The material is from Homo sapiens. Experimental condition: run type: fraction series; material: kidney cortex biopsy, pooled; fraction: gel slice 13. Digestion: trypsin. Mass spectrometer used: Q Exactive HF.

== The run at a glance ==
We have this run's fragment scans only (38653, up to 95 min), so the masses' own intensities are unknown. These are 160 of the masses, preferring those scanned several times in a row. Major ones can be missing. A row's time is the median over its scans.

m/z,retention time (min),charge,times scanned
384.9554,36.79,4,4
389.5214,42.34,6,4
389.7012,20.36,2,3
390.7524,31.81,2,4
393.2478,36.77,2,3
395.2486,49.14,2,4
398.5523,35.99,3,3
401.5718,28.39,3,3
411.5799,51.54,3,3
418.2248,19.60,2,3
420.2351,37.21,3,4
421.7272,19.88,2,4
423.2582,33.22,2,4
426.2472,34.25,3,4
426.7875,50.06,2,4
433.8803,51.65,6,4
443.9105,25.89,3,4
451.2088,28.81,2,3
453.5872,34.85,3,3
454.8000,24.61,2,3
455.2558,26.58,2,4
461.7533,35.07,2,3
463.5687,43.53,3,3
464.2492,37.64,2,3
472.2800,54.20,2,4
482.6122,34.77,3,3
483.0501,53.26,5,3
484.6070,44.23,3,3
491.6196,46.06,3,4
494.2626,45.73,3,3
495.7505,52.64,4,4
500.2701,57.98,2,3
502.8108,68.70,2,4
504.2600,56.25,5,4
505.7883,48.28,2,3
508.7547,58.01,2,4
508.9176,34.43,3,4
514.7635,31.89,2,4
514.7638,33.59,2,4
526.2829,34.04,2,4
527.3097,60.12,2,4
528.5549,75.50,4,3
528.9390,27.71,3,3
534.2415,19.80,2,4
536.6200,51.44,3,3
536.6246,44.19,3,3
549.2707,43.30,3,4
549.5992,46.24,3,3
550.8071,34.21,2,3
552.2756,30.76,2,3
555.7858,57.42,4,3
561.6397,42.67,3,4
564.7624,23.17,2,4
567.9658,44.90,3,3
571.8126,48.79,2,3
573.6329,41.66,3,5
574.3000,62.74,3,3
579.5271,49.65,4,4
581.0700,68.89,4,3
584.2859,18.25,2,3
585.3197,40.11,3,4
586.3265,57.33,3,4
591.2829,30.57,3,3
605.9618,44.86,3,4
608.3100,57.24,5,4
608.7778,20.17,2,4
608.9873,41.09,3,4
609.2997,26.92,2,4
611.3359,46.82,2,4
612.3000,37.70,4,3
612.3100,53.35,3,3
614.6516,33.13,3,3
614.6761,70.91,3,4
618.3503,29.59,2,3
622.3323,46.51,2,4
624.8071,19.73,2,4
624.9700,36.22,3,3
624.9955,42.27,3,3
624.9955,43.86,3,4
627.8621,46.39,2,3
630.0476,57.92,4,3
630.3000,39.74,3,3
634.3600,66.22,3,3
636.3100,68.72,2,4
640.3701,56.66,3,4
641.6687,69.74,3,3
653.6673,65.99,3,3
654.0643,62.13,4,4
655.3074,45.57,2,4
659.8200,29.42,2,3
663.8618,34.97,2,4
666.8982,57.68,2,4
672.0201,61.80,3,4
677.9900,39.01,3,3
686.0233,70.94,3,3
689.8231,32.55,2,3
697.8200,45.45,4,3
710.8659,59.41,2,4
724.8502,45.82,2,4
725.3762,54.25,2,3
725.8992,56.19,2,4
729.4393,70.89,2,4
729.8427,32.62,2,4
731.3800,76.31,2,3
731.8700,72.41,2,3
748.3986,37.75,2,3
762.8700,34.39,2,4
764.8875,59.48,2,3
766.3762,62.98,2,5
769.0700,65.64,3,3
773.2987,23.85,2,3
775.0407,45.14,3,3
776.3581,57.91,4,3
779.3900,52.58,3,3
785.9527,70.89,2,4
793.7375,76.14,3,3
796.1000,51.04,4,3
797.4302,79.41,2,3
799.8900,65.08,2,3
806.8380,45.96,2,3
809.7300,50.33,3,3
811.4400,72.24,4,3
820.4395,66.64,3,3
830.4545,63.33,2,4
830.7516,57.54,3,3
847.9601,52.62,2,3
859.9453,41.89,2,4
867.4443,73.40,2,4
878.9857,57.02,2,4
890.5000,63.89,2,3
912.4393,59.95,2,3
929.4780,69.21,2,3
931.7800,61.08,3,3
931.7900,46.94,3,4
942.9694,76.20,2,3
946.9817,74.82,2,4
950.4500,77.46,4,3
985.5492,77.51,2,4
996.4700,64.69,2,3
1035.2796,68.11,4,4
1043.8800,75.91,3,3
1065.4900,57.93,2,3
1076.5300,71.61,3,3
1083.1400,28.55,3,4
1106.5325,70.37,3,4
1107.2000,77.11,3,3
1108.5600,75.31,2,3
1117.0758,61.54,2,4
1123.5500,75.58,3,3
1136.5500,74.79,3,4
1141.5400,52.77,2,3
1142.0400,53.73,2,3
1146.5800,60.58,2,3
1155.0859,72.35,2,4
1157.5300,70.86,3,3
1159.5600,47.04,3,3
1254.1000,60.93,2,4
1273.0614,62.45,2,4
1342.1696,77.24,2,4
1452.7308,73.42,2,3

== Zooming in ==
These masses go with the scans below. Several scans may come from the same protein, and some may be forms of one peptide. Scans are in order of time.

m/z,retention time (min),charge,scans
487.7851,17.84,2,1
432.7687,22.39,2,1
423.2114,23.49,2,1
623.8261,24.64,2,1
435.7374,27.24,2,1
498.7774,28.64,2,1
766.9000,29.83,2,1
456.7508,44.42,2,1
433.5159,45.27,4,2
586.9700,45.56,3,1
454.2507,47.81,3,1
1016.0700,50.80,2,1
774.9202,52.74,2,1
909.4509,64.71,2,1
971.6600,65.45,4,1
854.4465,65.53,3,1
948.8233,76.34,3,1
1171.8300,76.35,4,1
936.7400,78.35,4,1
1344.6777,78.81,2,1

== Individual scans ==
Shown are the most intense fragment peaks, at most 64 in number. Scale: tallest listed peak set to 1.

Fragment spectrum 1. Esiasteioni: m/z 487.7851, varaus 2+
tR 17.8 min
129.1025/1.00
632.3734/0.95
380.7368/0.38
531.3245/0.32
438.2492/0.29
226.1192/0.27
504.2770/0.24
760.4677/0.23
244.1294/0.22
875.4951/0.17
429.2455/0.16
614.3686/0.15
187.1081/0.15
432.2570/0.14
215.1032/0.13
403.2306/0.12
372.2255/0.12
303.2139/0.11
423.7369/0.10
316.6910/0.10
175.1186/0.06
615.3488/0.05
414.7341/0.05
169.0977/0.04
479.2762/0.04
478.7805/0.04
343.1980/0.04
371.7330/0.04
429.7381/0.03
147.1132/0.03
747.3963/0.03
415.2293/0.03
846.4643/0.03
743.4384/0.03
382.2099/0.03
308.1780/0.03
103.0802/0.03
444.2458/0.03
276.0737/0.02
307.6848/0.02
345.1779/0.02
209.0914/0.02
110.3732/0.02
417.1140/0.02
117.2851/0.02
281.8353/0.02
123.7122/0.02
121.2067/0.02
Suggested sequence: VDKTVERK (99%)
Protein: Immunoglobulin heavy constant gamma 2 (IGHG2, P01859)
Interpreted peaks:
147.1132  y1
303.2139  y2
432.2570  y3
531.3245  y4
632.3734  y5
316.6910  y5(2+)
760.4677  y6
380.7368  y6(2+)
875.4951  y7
438.2492  y7(2+)
215.1032  b2
343.1980  b3
444.2458  b4
414.7341  b7(2+)
129.1025  y1-H2O
415.2293  y3-NH3
614.3686  y5-H2O
615.3488  y5-NH3
307.6848  y5-H2O(2+)
308.1780  y5-NH3(2+)
743.4384  y6-NH3
371.7330  y6-H2O(2+)
372.2255  y6-NH3(2+)
429.2455  y7-H2O(2+)
429.7381  y7-NH3(2+)
187.1081  a2
478.7805  p-H2O(2+)
479.2762  p-NH3(2+)
244.1294  int DK
345.1779  int DKT

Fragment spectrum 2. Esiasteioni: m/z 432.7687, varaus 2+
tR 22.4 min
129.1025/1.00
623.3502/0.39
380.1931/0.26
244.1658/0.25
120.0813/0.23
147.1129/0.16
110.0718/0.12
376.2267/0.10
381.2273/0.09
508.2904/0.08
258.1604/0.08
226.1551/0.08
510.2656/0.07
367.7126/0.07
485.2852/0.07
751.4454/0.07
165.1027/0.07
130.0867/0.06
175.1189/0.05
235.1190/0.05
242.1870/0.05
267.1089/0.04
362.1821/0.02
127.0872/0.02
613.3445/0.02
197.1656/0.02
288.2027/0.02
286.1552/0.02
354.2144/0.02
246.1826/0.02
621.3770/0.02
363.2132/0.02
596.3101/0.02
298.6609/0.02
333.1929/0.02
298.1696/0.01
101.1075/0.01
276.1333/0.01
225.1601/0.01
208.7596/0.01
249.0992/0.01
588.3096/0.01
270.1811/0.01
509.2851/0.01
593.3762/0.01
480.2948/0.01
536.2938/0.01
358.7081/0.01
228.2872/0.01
Suggested sequence: LKLEHPK (99%)
Protein: [Pyruvate dehydrogenase [acetyl-transferring]]-phosphatase 1, mitochondrial (PDP1, Q9P0J1)
Interpreted peaks:
147.1129  y1
244.1658  y2
381.2273  y3
510.2656  y4
623.3502  y5
751.4454  y6
376.2267  y6(2+)
242.1870  b2
621.3770  b5
129.1025  y1-H2O
130.0867  y1-NH3
226.1551  y2-H2O
363.2132  y3-H2O
367.7126  y6-NH3(2+)
225.1601  b2-NH3
593.3762  a5
362.1821  int LEH-H2O
380.1931  int LEH
508.2904  int KLEH
101.1075  imm K
110.0718  imm H

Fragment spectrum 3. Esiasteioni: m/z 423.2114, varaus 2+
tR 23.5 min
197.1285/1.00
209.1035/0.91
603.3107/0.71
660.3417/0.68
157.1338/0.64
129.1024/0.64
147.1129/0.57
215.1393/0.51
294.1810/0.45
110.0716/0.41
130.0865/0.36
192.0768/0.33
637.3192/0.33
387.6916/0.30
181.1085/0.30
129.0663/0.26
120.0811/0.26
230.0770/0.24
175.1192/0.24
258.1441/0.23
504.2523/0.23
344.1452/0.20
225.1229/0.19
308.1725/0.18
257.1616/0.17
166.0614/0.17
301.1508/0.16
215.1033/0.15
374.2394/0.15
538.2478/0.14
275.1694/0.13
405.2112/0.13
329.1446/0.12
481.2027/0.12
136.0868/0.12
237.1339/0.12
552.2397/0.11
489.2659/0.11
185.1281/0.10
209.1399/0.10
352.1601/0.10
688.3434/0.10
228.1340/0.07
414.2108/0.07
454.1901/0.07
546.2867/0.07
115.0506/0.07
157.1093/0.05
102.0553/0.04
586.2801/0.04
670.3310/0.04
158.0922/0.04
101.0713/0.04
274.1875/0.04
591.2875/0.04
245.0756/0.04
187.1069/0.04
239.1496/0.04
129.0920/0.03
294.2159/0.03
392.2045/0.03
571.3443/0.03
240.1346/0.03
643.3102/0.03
Suggested sequence: AHVDEFK (99%)
Protein: UTP--glucose-1-phosphate uridylyltransferase (UGP2, Q16851)
Interpreted peaks:
147.1129  y1
294.1810  y2
538.2478  y4
637.3192  y5
387.6916  y6(2+)
209.1035  b2
308.1725  b3
552.2397  b5
129.1024  y1-H2O
130.0865  y1-NH3
405.2112  y3-H2O
181.1085  a2
414.2108  p-H2O(2+)
344.1452  int VDE
352.1601  int HVD
481.2027  int HVDE
102.0553  imm E
110.0716  imm H
120.0811  imm F

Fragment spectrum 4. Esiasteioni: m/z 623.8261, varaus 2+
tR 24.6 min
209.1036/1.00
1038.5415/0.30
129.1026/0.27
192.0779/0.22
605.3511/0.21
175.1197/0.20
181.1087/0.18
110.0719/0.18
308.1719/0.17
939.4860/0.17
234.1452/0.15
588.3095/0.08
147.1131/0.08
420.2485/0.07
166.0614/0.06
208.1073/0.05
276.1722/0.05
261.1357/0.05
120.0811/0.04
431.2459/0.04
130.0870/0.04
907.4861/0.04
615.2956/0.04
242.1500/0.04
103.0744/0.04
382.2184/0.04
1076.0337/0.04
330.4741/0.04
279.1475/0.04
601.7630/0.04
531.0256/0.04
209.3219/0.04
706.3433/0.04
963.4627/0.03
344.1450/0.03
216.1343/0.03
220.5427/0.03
Compared with scan 3, the neutral mass is about 401.23 Da heavier. The peaks in common include that scan's b2, b3 and y1. Moved by the same mass, divided by the ion's charge: scan 3's y4 to 939.4860 (y8 here), y5 to 1038.5415 (y9 here), y6(2+) to 588.3095 (y10(2+) here).
Suggested sequence: AHVDEFKSVSK (99%)
Protein: UTP--glucose-1-phosphate uridylyltransferase (UGP2, Q16851)
Interpreted peaks:
147.1131  y1
234.1452  y2
420.2485  y4
939.4860  y8
1038.5415  y9
588.3095  y10(2+)
209.1036  b2
308.1719  b3
129.1026  y1-H2O
130.0870  y1-NH3
216.1343  y2-H2O
181.1087  a2
276.1722  int FK
344.1450  int VDE
110.0719  imm H
120.0811  imm F

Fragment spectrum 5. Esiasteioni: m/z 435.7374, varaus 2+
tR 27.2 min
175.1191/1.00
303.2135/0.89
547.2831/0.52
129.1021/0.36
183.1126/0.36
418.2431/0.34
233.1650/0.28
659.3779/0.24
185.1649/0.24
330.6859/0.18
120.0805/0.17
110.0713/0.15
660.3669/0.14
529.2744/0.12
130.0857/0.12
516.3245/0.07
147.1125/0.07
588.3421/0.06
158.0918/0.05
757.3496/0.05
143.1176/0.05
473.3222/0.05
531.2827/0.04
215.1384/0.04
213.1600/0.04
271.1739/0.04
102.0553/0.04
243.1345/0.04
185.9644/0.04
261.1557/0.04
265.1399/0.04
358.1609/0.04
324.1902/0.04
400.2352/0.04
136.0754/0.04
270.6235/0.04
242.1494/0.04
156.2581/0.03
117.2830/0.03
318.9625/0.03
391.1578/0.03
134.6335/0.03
Suggested sequence: (-17.03)-QVIEDKR (99%)
Protein: UDP-glucuronosyltransferase 3A1 (UGT3A1, Q6NUS8)
Interpreted peaks:
175.1191  y1
303.2135  y2
418.2431  y3
547.2831  y4
660.3669  y5
330.6859  y5(2+)
324.1902  b3
158.0918  y1-NH3
400.2352  y3-H2O
529.2744  y4-H2O
265.1399  y4-H2O(2+)
183.1126  a2
185.1649  int VI-CO
213.1600  int VI
215.1384  int IE-CO
243.1345  int IE
358.1609  int IED
102.0553  imm E

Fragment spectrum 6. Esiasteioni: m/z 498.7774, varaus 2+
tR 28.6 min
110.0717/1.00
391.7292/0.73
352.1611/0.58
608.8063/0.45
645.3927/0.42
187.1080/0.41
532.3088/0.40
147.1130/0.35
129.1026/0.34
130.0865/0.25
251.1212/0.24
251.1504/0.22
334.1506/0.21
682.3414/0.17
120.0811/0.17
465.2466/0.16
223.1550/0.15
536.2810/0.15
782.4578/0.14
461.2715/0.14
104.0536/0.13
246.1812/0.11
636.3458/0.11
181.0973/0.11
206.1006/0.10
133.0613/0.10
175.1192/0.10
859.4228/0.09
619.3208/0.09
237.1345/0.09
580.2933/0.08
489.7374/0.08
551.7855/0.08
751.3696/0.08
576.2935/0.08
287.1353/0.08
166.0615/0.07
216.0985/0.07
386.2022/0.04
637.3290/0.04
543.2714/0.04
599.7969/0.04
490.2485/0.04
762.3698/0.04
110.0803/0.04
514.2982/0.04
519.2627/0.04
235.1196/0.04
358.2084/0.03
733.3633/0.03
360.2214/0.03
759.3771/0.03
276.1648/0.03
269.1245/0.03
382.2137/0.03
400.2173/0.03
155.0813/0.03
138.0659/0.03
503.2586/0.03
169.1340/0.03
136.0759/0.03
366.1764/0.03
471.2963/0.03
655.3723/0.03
Suggested sequence: DVHLATNVK (99%)
Protein: UDP-glucuronosyltransferase 3A1 (UGT3A1, Q6NUS8)
Interpreted peaks:
147.1130  y1
246.1812  y2
360.2214  y3
461.2715  y4
532.3088  y5
645.3927  y6
782.4578  y7
391.7292  y7(2+)
352.1611  b3
465.2466  b4
536.2810  b5
637.3290  b6
751.3696  b7
129.1026  y1-H2O
130.0865  y1-NH3
514.2982  y5-H2O
334.1506  b3-H2O
619.3208  b6-H2O
733.3633  b7-H2O
187.1080  a2
216.0985  int TN
223.1550  int HL-CO
237.1345  int VH
251.1504  int HL
269.1245  int ATN-H2O
287.1353  int ATN
386.2022  int ATNV
400.2173  int LATN
110.0717  imm H

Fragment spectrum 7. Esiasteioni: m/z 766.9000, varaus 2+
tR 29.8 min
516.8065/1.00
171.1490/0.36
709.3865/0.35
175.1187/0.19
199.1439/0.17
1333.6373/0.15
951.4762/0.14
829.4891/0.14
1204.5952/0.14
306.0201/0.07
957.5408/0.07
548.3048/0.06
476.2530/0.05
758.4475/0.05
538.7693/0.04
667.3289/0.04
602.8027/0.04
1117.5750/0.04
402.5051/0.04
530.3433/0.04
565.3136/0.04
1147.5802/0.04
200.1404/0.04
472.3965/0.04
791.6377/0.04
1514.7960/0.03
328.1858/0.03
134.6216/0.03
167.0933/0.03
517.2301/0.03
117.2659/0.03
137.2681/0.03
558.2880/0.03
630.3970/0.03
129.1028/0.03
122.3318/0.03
Suggested sequence: VVESC(+57.02)QAEVNKLR isolated at M+1 (99%)
Protein: BRISC complex subunit Abraxas 2 (ABRAXAS2, Q15018)
Interpreted peaks:
175.1187  y1
530.3433  y4
758.4475  y6
829.4891  y7
957.5408  y8
1117.5750  y9
1204.5952  y10
602.8027  y10(2+)
1333.6373  y11
667.3289  y11(2+)
199.1439  b2
328.1858  b3
171.1490  a2

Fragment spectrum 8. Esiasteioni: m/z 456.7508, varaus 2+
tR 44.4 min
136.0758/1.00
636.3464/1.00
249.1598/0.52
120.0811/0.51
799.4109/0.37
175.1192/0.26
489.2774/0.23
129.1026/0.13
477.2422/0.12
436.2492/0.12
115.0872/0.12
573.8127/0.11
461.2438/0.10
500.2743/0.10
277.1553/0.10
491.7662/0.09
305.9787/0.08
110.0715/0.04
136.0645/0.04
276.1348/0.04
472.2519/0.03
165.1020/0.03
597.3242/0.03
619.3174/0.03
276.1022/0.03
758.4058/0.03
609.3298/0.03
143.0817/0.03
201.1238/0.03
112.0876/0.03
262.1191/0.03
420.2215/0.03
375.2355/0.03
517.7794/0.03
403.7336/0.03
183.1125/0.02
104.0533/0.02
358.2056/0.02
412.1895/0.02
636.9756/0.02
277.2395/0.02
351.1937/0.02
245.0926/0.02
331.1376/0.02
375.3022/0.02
Suggested sequence: LYFNSLR (99%)
Protein: [Pyruvate dehydrogenase [acetyl-transferring]]-phosphatase 1, mitochondrial (PDP1, Q9P0J1)
Interpreted peaks:
175.1192  y1
375.2355  y3
489.2774  y4
636.3464  y5
799.4109  y6
277.1553  b2
358.2056  y3-NH3
472.2519  y4-NH3
619.3174  y5-NH3
249.1598  a2
183.1125  int SL-H2O
201.1238  int SL
262.1191  int FN
112.0876  imm R-NH3
120.0811  imm F
136.0758  imm Y

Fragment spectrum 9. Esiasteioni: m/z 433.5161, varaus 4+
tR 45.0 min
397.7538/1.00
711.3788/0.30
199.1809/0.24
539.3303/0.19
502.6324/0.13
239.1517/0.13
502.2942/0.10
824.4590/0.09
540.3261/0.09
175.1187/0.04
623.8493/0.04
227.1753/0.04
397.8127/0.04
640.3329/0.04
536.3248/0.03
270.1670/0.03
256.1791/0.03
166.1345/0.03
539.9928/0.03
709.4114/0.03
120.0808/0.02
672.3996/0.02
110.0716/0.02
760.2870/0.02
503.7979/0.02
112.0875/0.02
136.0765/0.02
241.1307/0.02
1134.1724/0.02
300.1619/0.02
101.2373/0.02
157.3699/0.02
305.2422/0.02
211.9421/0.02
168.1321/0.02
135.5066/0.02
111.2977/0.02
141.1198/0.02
Suggested sequence: LLAGLTRPDVRPPLGR (90%)
Protein: Selenide, water dikinase 2 (SEPHS2, Q99611)
Interpreted peaks:
175.1187  y1
539.3303  y5
270.1670  y5(2+)
397.7538  y7(2+)
503.7979  y9(2+)
502.2942  y14(3+)
539.9928  y15(3+)
227.1753  b2
623.8493  y11-NH3(2+)
199.1809  a2
256.1791  int VR
112.0875  imm R-NH3
502.6324  y14(3+) isotope

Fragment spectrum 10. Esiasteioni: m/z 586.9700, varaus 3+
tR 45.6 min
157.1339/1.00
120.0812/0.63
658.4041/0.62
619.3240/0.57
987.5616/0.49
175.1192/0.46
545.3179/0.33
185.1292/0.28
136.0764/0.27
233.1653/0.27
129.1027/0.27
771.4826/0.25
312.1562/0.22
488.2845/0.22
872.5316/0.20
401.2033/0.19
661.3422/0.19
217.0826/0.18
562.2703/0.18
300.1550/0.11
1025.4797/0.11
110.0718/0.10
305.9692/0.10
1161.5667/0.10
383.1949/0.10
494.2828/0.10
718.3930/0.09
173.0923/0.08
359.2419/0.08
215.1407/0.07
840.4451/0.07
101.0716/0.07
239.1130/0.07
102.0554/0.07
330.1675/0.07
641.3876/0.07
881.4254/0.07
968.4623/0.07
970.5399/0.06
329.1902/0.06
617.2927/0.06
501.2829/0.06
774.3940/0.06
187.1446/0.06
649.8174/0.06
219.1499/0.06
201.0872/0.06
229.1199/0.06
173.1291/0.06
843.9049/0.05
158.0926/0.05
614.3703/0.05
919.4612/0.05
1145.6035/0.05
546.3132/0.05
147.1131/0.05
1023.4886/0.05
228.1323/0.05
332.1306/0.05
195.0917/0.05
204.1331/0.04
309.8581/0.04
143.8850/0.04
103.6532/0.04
Suggested sequence: LFVTHGGQNSVMEAIR (99%)
Protein: UDP-glucuronosyltransferase 3A1 (UGT3A1, Q6NUS8)
Interpreted peaks:
175.1192  y1
359.2419  y3
488.2845  y4
619.3240  y5
718.3930  y6
919.4612  y8
1161.5667  y11
649.8174  y12(2+)
840.4451  b8
158.0926  y1-NH3
1023.4886  b10-H2O
233.1653  a2
332.1306  int MEA
101.0716  imm Q
102.0554  imm E
110.0718  imm H
120.0812  imm F

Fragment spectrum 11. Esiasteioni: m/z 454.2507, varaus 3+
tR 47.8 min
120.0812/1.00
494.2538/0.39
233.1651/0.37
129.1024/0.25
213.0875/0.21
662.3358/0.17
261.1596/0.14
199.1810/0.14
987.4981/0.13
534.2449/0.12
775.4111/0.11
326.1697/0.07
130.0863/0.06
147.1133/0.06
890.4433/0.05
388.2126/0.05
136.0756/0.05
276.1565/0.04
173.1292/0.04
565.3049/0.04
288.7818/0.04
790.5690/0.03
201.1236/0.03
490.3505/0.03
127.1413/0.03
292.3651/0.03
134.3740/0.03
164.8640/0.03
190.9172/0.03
Suggested sequence: FLIPDIKEEEK (99%)
Protein: UDP-glucuronosyltransferase 3A1 (UGT3A1, Q6NUS8)
Interpreted peaks:
147.1133  y1
276.1565  y2
534.2449  y4
662.3358  y5
775.4111  y6
388.2126  y6(2+)
890.4433  y7
987.4981  y8
494.2538  y8(2+)
261.1596  b2
129.1024  y1-H2O
130.0863  y1-NH3
233.1651  a2
213.0875  int PD
326.1697  int IPD
120.0812  imm F

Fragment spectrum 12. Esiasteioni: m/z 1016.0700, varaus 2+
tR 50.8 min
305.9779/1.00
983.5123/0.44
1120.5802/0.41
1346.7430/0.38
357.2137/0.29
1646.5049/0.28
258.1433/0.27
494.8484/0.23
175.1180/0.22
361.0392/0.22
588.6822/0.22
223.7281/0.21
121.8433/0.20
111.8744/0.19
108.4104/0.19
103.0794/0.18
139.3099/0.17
Suggested sequence: SAVVAASVILHSQPLSPAQR (90%)
Protein: UDP-glucuronosyltransferase 3A1 (UGT3A1, Q6NUS8)
Interpreted peaks:
175.1180  y1
983.5123  y9
1120.5802  y10
1346.7430  y12
258.1433  b3
357.2137  b4

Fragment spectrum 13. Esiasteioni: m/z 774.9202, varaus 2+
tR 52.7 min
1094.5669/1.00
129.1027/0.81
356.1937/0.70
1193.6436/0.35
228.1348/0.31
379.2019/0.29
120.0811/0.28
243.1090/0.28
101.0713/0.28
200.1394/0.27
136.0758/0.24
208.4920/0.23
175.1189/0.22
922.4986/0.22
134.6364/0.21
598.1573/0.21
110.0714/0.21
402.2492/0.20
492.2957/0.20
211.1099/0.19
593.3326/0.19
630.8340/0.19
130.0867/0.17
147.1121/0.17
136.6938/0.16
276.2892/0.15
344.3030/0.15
Suggested sequence: LNQVTADTLTLTMK (99%)
Protein: UDP-glucuronosyltransferase 3A1 (UGT3A1, Q6NUS8)
Interpreted peaks:
147.1121  y1
379.2019  y3
593.3326  y5
922.4986  y8
1094.5669  y10
1193.6436  y11
228.1348  b2
356.1937  b3
129.1027  y1-H2O
130.0867  y1-NH3
211.1099  b2-NH3
200.1394  a2
243.1090  int NQ
101.0713  imm Q

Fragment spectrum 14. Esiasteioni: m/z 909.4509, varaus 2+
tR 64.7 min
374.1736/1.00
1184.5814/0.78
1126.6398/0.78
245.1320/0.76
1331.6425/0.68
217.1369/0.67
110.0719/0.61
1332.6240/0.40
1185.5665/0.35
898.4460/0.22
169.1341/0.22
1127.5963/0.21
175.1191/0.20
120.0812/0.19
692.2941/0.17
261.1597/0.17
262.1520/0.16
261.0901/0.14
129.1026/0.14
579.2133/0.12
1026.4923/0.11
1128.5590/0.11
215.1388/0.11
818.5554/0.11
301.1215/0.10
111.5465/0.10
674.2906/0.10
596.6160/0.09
Suggested sequence: LMEIFGTQC(+57.02)SYLLSR (99%)
Protein: UDP-glucuronosyltransferase 3A1 (UGT3A1, Q6NUS8)
Interpreted peaks:
175.1191  y1
262.1520  y2
898.4460  y7
1184.5814  y10
1331.6425  y11
245.1320  b2
374.1736  b3
217.1369  a2
261.0901  int ME
261.1597  int IF
120.0812  imm F

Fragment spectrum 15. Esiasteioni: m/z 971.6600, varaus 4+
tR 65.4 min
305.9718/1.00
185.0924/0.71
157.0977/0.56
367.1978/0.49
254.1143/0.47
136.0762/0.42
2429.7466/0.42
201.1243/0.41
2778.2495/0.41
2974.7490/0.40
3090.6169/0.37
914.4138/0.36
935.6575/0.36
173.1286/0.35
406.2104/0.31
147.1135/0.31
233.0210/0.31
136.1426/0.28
Suggested sequence: unassigned

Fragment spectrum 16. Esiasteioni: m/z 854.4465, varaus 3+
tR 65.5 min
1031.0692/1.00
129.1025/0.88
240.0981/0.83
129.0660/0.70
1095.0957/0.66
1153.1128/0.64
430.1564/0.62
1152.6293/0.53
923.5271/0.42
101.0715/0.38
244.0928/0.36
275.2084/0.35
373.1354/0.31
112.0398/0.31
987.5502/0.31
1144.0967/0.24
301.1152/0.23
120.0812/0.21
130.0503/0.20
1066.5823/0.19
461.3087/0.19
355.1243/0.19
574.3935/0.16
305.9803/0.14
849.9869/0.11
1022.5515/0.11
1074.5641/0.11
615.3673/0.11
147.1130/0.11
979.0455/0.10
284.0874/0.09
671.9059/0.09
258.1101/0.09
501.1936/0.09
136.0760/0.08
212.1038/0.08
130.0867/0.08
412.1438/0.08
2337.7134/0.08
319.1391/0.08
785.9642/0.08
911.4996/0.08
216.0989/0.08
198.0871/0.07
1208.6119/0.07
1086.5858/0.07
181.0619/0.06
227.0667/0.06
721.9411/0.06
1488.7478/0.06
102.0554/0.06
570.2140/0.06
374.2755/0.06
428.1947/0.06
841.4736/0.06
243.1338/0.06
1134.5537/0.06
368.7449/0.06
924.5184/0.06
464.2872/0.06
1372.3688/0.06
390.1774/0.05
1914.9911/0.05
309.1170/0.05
Suggested sequence: (+42.01)-SQDGASQFQEVIRQELELSVKK (99%)
Protein: UTP--glucose-1-phosphate uridylyltransferase (UGP2, Q16851)
Interpreted peaks:
147.1130  y1
275.2084  y2
374.2755  y3
461.3087  y4
574.3935  y5
615.3673  y10(2+)
671.9059  y11(2+)
785.9642  y13(2+)
849.9869  y14(2+)
923.5271  y15(2+)
987.5502  y16(2+)
1031.0692  y17(2+)
1066.5823  y18(2+)
1095.0957  y19(2+)
1152.6293  y20(2+)
130.0503  b1
258.1101  b2
373.1354  b3
430.1564  b4
501.1936  b5
129.1025  y1-H2O
130.0867  y1-NH3
841.4736  y14-NH3(2+)
979.0455  y16-NH3(2+)
1022.5515  y17-NH3(2+)
1086.5858  y19-NH3(2+)
1144.0967  y20-NH3(2+)
240.0981  b2-H2O
355.1243  b3-H2O
412.1438  b4-H2O
570.2140  b6-H2O
102.0554  a1
129.0660  int GA
198.0871  int SQ-H2O
216.0989  int SQ
243.1338  int EL
244.0928  int QD
301.1152  int QDG
101.0715  imm Q
120.0812  imm F

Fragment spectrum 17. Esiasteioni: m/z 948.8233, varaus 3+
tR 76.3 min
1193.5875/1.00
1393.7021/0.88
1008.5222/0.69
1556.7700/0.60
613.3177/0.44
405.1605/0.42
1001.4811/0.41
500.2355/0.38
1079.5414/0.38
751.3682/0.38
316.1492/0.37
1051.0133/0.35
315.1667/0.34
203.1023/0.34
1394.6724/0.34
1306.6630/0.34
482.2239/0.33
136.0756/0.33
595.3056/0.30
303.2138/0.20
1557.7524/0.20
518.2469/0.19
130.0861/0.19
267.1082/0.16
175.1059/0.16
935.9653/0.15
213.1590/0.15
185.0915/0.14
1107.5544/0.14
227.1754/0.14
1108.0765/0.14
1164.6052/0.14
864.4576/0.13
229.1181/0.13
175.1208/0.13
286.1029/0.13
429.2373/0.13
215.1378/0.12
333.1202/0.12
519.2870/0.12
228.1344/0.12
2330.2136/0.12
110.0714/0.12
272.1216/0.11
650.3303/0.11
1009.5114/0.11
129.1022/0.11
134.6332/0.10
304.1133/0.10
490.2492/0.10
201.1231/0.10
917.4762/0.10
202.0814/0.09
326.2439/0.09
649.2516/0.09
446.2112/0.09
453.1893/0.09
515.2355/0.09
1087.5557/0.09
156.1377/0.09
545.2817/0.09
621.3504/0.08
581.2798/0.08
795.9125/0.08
Suggested sequence: TTSDLLLVMSNLYSLNAGSLTMSEKR (99%)
Protein: UTP--glucose-1-phosphate uridylyltransferase (UGP2, Q16851)
Interpreted peaks:
175.1208  y1
303.2138  y2
519.2870  y4
650.3303  y5
751.3682  y6
864.4576  y7
1008.5222  y9
1079.5414  y10
1193.5875  y11
1306.6630  y12
1393.7021  y13
1556.7700  y14
935.9653  y17(2+)
1001.4811  y18(2+)
1051.0133  y19(2+)
1107.5544  y20(2+)
203.1023  b2
405.1605  b4
518.2469  b5
185.0915  b2-H2O
272.1216  b3-H2O
500.2355  b5-H2O
613.3177  b6-H2O
175.1059  a2
490.2492  a5
201.1231  int SL
202.0814  int SN
213.1590  int LV
215.1378  int LT
227.1754  int LL
228.1344  int NL
229.1181  int DL
286.1029  int TSD-H2O
304.1133  int TSD
315.1667  int SNL
316.1492  int SDL
326.2439  int LLV
333.1202  int MSN
136.0756  imm Y

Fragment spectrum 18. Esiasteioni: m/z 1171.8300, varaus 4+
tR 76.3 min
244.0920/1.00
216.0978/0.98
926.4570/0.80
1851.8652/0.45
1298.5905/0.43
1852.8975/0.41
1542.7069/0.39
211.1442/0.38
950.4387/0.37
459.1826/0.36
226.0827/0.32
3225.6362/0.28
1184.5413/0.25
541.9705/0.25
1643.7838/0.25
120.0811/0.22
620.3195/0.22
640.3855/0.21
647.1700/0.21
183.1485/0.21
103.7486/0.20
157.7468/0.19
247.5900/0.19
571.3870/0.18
Suggested sequence: NENTFLDLTVQQIEHLNKTYNTDVPLVLMNSFNTDEDTKK isolated at M+2 (35%); else NENTFLDLTVQQIEHLN(+0.98)KTYNTDVPLVLMNSFNTDEDTKK isolated at M+1 (10%); else NENTFLDLTVQQIEHLNKTYN(+0.98)TDVPLVLMNSFNTDEDTKK isolated at M+1 (10%); else something else (45%)
The 1 Da shift has two readings: isotope or deamidation.
Protein: UTP--glucose-1-phosphate uridylyltransferase (UGP2, Q16851), if the peptide is right
Interpreted peaks (first sequence):
620.3195  y5
950.4387  y8
1184.5413  y10
1298.5905  y11
1542.7069  y13
926.4570  y16(2+)
244.0920  b2
459.1826  b4
226.0827  b2-H2O
216.0978  a2
183.1485  int PL-CO
211.1442  int PL
120.0811  imm F

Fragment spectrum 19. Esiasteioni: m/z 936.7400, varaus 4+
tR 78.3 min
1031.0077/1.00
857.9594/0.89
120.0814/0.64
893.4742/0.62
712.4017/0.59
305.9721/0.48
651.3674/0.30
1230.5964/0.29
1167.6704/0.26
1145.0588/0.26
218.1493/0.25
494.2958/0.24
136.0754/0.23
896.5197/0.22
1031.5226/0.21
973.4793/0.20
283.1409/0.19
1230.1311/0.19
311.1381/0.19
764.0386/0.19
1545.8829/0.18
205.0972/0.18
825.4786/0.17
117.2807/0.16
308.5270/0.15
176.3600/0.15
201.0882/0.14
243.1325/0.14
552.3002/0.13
Suggested sequence: AALQESRPLHVVLGNEAC(+57.02)DLDSTVSALALAFYLAK isolated at M+1 (90%)
Protein: Exopolyphosphatase PRUNE1 (PRUNE1, Q86TP1)
Interpreted peaks:
218.1493  y2
494.2958  y4
712.4017  y6
825.4786  y7
896.5197  y8
1167.6704  y11
552.3002  b10(2+)
651.3674  b12(2+)
857.9594  b16(2+)
893.4742  b17(2+)
1031.0077  b19(2+)
1145.0588  b21(2+)
973.4793  b28(3+)
1230.5964  b23-NH3(2+)
283.1409  int FY-CO
311.1381  int FY
120.0814  imm F
136.0754  imm Y

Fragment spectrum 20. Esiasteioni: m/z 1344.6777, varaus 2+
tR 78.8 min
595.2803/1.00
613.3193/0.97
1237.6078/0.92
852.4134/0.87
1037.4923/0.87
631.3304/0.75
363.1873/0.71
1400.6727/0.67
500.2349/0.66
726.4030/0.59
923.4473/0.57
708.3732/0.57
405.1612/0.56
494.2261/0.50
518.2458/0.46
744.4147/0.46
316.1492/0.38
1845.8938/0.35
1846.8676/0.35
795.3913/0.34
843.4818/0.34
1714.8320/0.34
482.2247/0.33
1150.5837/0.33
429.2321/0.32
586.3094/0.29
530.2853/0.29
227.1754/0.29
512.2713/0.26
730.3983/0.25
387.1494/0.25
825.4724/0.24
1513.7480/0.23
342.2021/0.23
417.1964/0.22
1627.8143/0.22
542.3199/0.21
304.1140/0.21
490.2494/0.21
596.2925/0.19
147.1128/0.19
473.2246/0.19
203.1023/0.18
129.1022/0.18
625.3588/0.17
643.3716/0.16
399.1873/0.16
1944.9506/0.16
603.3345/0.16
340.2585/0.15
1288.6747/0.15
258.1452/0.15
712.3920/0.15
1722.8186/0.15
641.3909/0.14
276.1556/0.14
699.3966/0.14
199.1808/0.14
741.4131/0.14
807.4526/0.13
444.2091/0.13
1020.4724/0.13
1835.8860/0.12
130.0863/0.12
Relative to scan 17, this peptide measures about 156.11 Da lighter. Recurring here: that scan's b2, b4 and b5. Moved by the same mass: scan 17's y4 to 363.1873 (y3 here), y5 to 494.2261 (y4 here), y9 to 852.4134 (y8 here), y10 to 923.4473 (y9 here), y11 to 1037.4923 (y10 here).
Suggested sequence: TTSDLLLVMSNLYSLNAGSLTMSEK (99%)
Protein: UTP--glucose-1-phosphate uridylyltransferase (UGP2, Q16851)
Interpreted peaks:
147.1128  y1
276.1556  y2
363.1873  y3
494.2261  y4
595.2803  y5
795.3913  y7
852.4134  y8
923.4473  y9
1037.4923  y10
1150.5837  y11
1237.6078  y12
1400.6727  y13
1513.7480  y14
1714.8320  y16
1944.9506  y18
203.1023  b2
405.1612  b4
518.2458  b5
631.3304  b6
744.4147  b7
843.4818  b8
1288.6747  b12
129.1022  y1-H2O
130.0863  y1-NH3
258.1452  y2-H2O
1020.4724  y10-NH3
387.1494  b4-H2O
500.2349  b5-H2O
613.3193  b6-H2O
726.4030  b7-H2O
825.4724  b8-H2O
490.2494  a5
603.3345  a6
199.1808  int LL-CO
227.1754  int LL
304.1140  int TSD
316.1492  int SDL
340.2585  int LLL
342.2021  int DLL
417.1964  int TSDL
429.2321  int SDLL

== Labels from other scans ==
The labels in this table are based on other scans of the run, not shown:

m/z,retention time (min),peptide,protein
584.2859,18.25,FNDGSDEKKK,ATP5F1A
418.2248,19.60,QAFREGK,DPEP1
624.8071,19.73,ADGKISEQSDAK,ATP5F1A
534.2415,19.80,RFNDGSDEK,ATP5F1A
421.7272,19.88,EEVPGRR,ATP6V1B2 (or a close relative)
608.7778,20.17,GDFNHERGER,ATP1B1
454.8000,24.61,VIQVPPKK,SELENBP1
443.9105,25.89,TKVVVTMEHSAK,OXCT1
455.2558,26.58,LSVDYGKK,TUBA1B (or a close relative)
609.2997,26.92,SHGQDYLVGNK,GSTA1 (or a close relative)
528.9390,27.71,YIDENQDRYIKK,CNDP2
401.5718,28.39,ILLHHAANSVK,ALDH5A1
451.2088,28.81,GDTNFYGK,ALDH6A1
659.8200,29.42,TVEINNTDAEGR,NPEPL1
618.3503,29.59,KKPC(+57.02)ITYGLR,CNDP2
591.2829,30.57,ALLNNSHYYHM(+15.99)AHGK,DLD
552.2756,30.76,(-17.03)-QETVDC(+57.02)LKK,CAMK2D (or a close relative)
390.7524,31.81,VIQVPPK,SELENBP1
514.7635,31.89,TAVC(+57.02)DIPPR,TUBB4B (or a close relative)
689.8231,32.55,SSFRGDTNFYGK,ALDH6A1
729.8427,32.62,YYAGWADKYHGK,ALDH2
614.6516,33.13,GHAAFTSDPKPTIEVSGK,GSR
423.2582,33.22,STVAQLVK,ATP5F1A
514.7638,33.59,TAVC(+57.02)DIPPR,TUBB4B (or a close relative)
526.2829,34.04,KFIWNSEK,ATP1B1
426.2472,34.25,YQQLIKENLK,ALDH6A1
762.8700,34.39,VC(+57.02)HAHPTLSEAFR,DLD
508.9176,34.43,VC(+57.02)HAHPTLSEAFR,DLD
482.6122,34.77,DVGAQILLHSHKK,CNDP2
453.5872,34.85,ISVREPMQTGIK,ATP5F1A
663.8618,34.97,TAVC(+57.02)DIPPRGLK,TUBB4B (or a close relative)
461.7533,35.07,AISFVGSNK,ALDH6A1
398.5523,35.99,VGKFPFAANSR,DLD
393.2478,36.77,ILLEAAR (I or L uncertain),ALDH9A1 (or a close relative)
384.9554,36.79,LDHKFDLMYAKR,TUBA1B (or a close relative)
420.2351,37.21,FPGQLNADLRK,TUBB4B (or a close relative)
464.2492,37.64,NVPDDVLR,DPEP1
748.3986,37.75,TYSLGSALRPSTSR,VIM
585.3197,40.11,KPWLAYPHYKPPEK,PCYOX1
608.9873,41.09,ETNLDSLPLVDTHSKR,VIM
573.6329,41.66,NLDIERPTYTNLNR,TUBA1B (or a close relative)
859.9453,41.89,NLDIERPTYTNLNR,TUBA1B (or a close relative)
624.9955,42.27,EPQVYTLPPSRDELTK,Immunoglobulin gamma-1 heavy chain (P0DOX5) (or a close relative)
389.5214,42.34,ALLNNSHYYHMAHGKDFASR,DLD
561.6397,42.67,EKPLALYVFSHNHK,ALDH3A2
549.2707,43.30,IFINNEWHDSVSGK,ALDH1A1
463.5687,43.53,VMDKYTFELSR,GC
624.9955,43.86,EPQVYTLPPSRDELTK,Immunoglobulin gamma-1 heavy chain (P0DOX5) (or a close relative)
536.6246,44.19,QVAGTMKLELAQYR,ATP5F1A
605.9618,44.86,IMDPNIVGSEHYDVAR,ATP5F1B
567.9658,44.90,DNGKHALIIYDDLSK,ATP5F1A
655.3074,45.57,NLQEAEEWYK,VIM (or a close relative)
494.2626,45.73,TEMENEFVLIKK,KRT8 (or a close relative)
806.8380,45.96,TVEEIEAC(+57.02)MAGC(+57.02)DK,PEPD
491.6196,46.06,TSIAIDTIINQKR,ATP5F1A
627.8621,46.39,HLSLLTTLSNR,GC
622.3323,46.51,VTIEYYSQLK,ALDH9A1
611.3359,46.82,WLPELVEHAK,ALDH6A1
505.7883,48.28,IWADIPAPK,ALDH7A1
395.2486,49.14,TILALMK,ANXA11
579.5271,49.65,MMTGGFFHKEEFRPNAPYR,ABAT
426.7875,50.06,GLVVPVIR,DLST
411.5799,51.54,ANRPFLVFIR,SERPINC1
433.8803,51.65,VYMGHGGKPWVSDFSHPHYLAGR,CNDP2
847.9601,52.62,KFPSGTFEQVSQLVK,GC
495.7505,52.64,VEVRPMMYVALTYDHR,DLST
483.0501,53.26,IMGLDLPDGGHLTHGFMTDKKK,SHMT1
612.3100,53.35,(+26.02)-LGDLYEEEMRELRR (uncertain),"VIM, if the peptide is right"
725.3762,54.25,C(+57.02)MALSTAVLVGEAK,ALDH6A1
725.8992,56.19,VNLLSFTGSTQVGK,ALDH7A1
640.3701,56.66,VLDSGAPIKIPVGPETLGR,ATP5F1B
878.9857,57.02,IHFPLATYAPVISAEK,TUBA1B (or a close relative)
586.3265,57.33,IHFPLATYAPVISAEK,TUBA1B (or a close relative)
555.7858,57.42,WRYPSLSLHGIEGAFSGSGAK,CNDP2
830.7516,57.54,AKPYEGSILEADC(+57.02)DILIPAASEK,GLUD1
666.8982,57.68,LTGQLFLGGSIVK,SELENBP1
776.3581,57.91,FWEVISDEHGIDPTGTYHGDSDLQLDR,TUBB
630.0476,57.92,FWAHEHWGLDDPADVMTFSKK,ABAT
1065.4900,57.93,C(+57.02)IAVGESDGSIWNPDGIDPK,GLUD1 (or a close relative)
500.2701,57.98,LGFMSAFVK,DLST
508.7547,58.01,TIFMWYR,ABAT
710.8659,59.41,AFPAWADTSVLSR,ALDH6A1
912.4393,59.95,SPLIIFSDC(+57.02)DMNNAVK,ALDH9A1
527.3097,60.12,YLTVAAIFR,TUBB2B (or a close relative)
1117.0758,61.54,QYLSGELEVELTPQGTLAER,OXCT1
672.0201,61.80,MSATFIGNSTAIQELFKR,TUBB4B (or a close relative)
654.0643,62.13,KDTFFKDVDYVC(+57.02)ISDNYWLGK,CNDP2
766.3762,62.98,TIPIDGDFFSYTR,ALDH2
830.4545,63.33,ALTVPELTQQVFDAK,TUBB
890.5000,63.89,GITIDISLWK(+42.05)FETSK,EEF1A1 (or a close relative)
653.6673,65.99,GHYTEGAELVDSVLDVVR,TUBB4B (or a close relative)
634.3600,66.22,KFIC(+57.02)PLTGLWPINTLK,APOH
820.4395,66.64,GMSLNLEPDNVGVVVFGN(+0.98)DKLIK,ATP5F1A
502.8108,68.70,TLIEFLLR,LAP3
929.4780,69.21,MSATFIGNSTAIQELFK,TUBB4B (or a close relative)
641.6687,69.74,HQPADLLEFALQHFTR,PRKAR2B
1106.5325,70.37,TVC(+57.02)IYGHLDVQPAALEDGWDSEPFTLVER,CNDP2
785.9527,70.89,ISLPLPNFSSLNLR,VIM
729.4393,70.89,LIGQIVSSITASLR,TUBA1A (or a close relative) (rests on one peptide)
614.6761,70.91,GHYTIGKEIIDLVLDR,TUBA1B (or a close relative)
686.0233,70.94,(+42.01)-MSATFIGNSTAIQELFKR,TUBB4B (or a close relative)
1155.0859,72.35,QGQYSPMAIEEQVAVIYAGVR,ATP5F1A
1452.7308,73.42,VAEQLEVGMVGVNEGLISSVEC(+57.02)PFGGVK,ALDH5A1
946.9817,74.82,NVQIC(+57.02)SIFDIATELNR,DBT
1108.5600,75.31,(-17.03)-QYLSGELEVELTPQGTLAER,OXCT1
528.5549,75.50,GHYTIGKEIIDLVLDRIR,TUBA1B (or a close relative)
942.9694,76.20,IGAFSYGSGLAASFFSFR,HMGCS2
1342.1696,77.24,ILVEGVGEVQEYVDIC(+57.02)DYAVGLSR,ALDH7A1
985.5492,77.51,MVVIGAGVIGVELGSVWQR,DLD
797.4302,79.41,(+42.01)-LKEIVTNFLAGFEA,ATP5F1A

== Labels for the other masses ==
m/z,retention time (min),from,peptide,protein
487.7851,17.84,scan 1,VDKTVERK,IGHG2
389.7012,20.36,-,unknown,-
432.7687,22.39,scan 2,LKLEHPK,PDP1
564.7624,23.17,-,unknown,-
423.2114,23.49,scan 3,AHVDEFK,UGP2
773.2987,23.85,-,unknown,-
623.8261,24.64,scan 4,AHVDEFKSVSK,UGP2
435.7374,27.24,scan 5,(-17.03)-QVIEDKR,UGT3A1
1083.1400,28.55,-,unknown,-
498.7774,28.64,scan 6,DVHLATNVK,UGT3A1
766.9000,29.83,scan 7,VVESC(+57.02)QAEVNKLR isolated at M+1,ABRAXAS2
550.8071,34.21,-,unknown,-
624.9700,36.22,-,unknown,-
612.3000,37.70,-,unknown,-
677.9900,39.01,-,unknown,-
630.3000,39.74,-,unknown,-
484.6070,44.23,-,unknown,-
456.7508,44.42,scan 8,LYFNSLR,PDP1
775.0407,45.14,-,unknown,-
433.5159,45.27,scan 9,LLAGLTRPDVRPPLGR,SEPHS2
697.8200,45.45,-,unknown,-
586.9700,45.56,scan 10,LFVTHGGQNSVMEAIR,UGT3A1
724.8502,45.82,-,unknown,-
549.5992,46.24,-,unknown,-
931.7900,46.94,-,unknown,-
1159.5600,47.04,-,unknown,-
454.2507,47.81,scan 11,FLIPDIKEEEK,UGT3A1
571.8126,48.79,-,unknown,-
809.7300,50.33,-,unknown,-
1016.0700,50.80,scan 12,SAVVAASVILHSQPLSPAQR,UGT3A1
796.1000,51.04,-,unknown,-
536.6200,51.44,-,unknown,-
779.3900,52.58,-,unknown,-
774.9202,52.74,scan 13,LNQVTADTLTLTMK,UGT3A1
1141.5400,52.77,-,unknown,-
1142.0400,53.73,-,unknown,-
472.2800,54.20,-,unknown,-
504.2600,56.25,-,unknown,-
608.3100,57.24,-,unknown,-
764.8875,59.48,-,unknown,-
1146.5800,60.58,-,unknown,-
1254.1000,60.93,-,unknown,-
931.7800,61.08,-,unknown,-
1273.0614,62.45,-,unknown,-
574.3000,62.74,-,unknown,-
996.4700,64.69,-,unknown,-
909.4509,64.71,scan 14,LMEIFGTQC(+57.02)SYLLSR,UGT3A1
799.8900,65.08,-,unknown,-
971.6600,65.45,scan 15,unknown,-
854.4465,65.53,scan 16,(+42.01)-SQDGASQFQEVIRQELELSVKK,UGP2
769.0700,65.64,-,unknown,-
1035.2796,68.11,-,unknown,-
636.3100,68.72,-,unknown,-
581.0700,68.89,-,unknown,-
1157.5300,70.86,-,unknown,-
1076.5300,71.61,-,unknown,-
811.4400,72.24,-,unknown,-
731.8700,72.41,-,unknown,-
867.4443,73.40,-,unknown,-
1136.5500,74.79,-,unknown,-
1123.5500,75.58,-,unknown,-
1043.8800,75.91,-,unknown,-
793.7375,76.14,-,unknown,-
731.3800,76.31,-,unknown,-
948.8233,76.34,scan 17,TTSDLLLVMSNLYSLNAGSLTMSEKR,UGP2
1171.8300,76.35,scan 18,NENTFLDLTVQQIEHLNKTYNTDVPLVLMNSFNTDEDTKK isolated at M+2 (only a guess),"UGP2, if the peptide is right"
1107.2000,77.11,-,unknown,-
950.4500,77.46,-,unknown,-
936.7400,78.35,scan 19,AALQESRPLHVVLGNEAC(+57.02)DLDSTVSALALAFYLAK isolated at M+1,PRUNE1
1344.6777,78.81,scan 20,TTSDLLLVMSNLYSLNAGSLTMSEK,UGP2

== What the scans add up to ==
- Scans 2 and 8: 2 peptides of [Pyruvate dehydrogenase [acetyl-transferring]]-phosphatase 1, mitochondrial (PDP1, Q9P0J1). These scans cover residues 207-213 and 325-331 of its 537 residues.
- Scans 3, 4, 16, 17 and 20: 5 peptides of UTP--glucose-1-phosphate uridylyltransferase (UGP2, Q16851). These scans cover residues 13-34, 313-323 and 397-422 of its 508 residues. Scan 18 may belong here too.
- Scans 5, 6, 10, 11, 12, 13 and 14: 7 peptides of UDP-glucuronosyltransferase 3A1 (UGT3A1, Q6NUS8). These scans cover residues 62-72, 113-127, 339-347, 365-380, 412-432 and 435-454 of its 523 residues.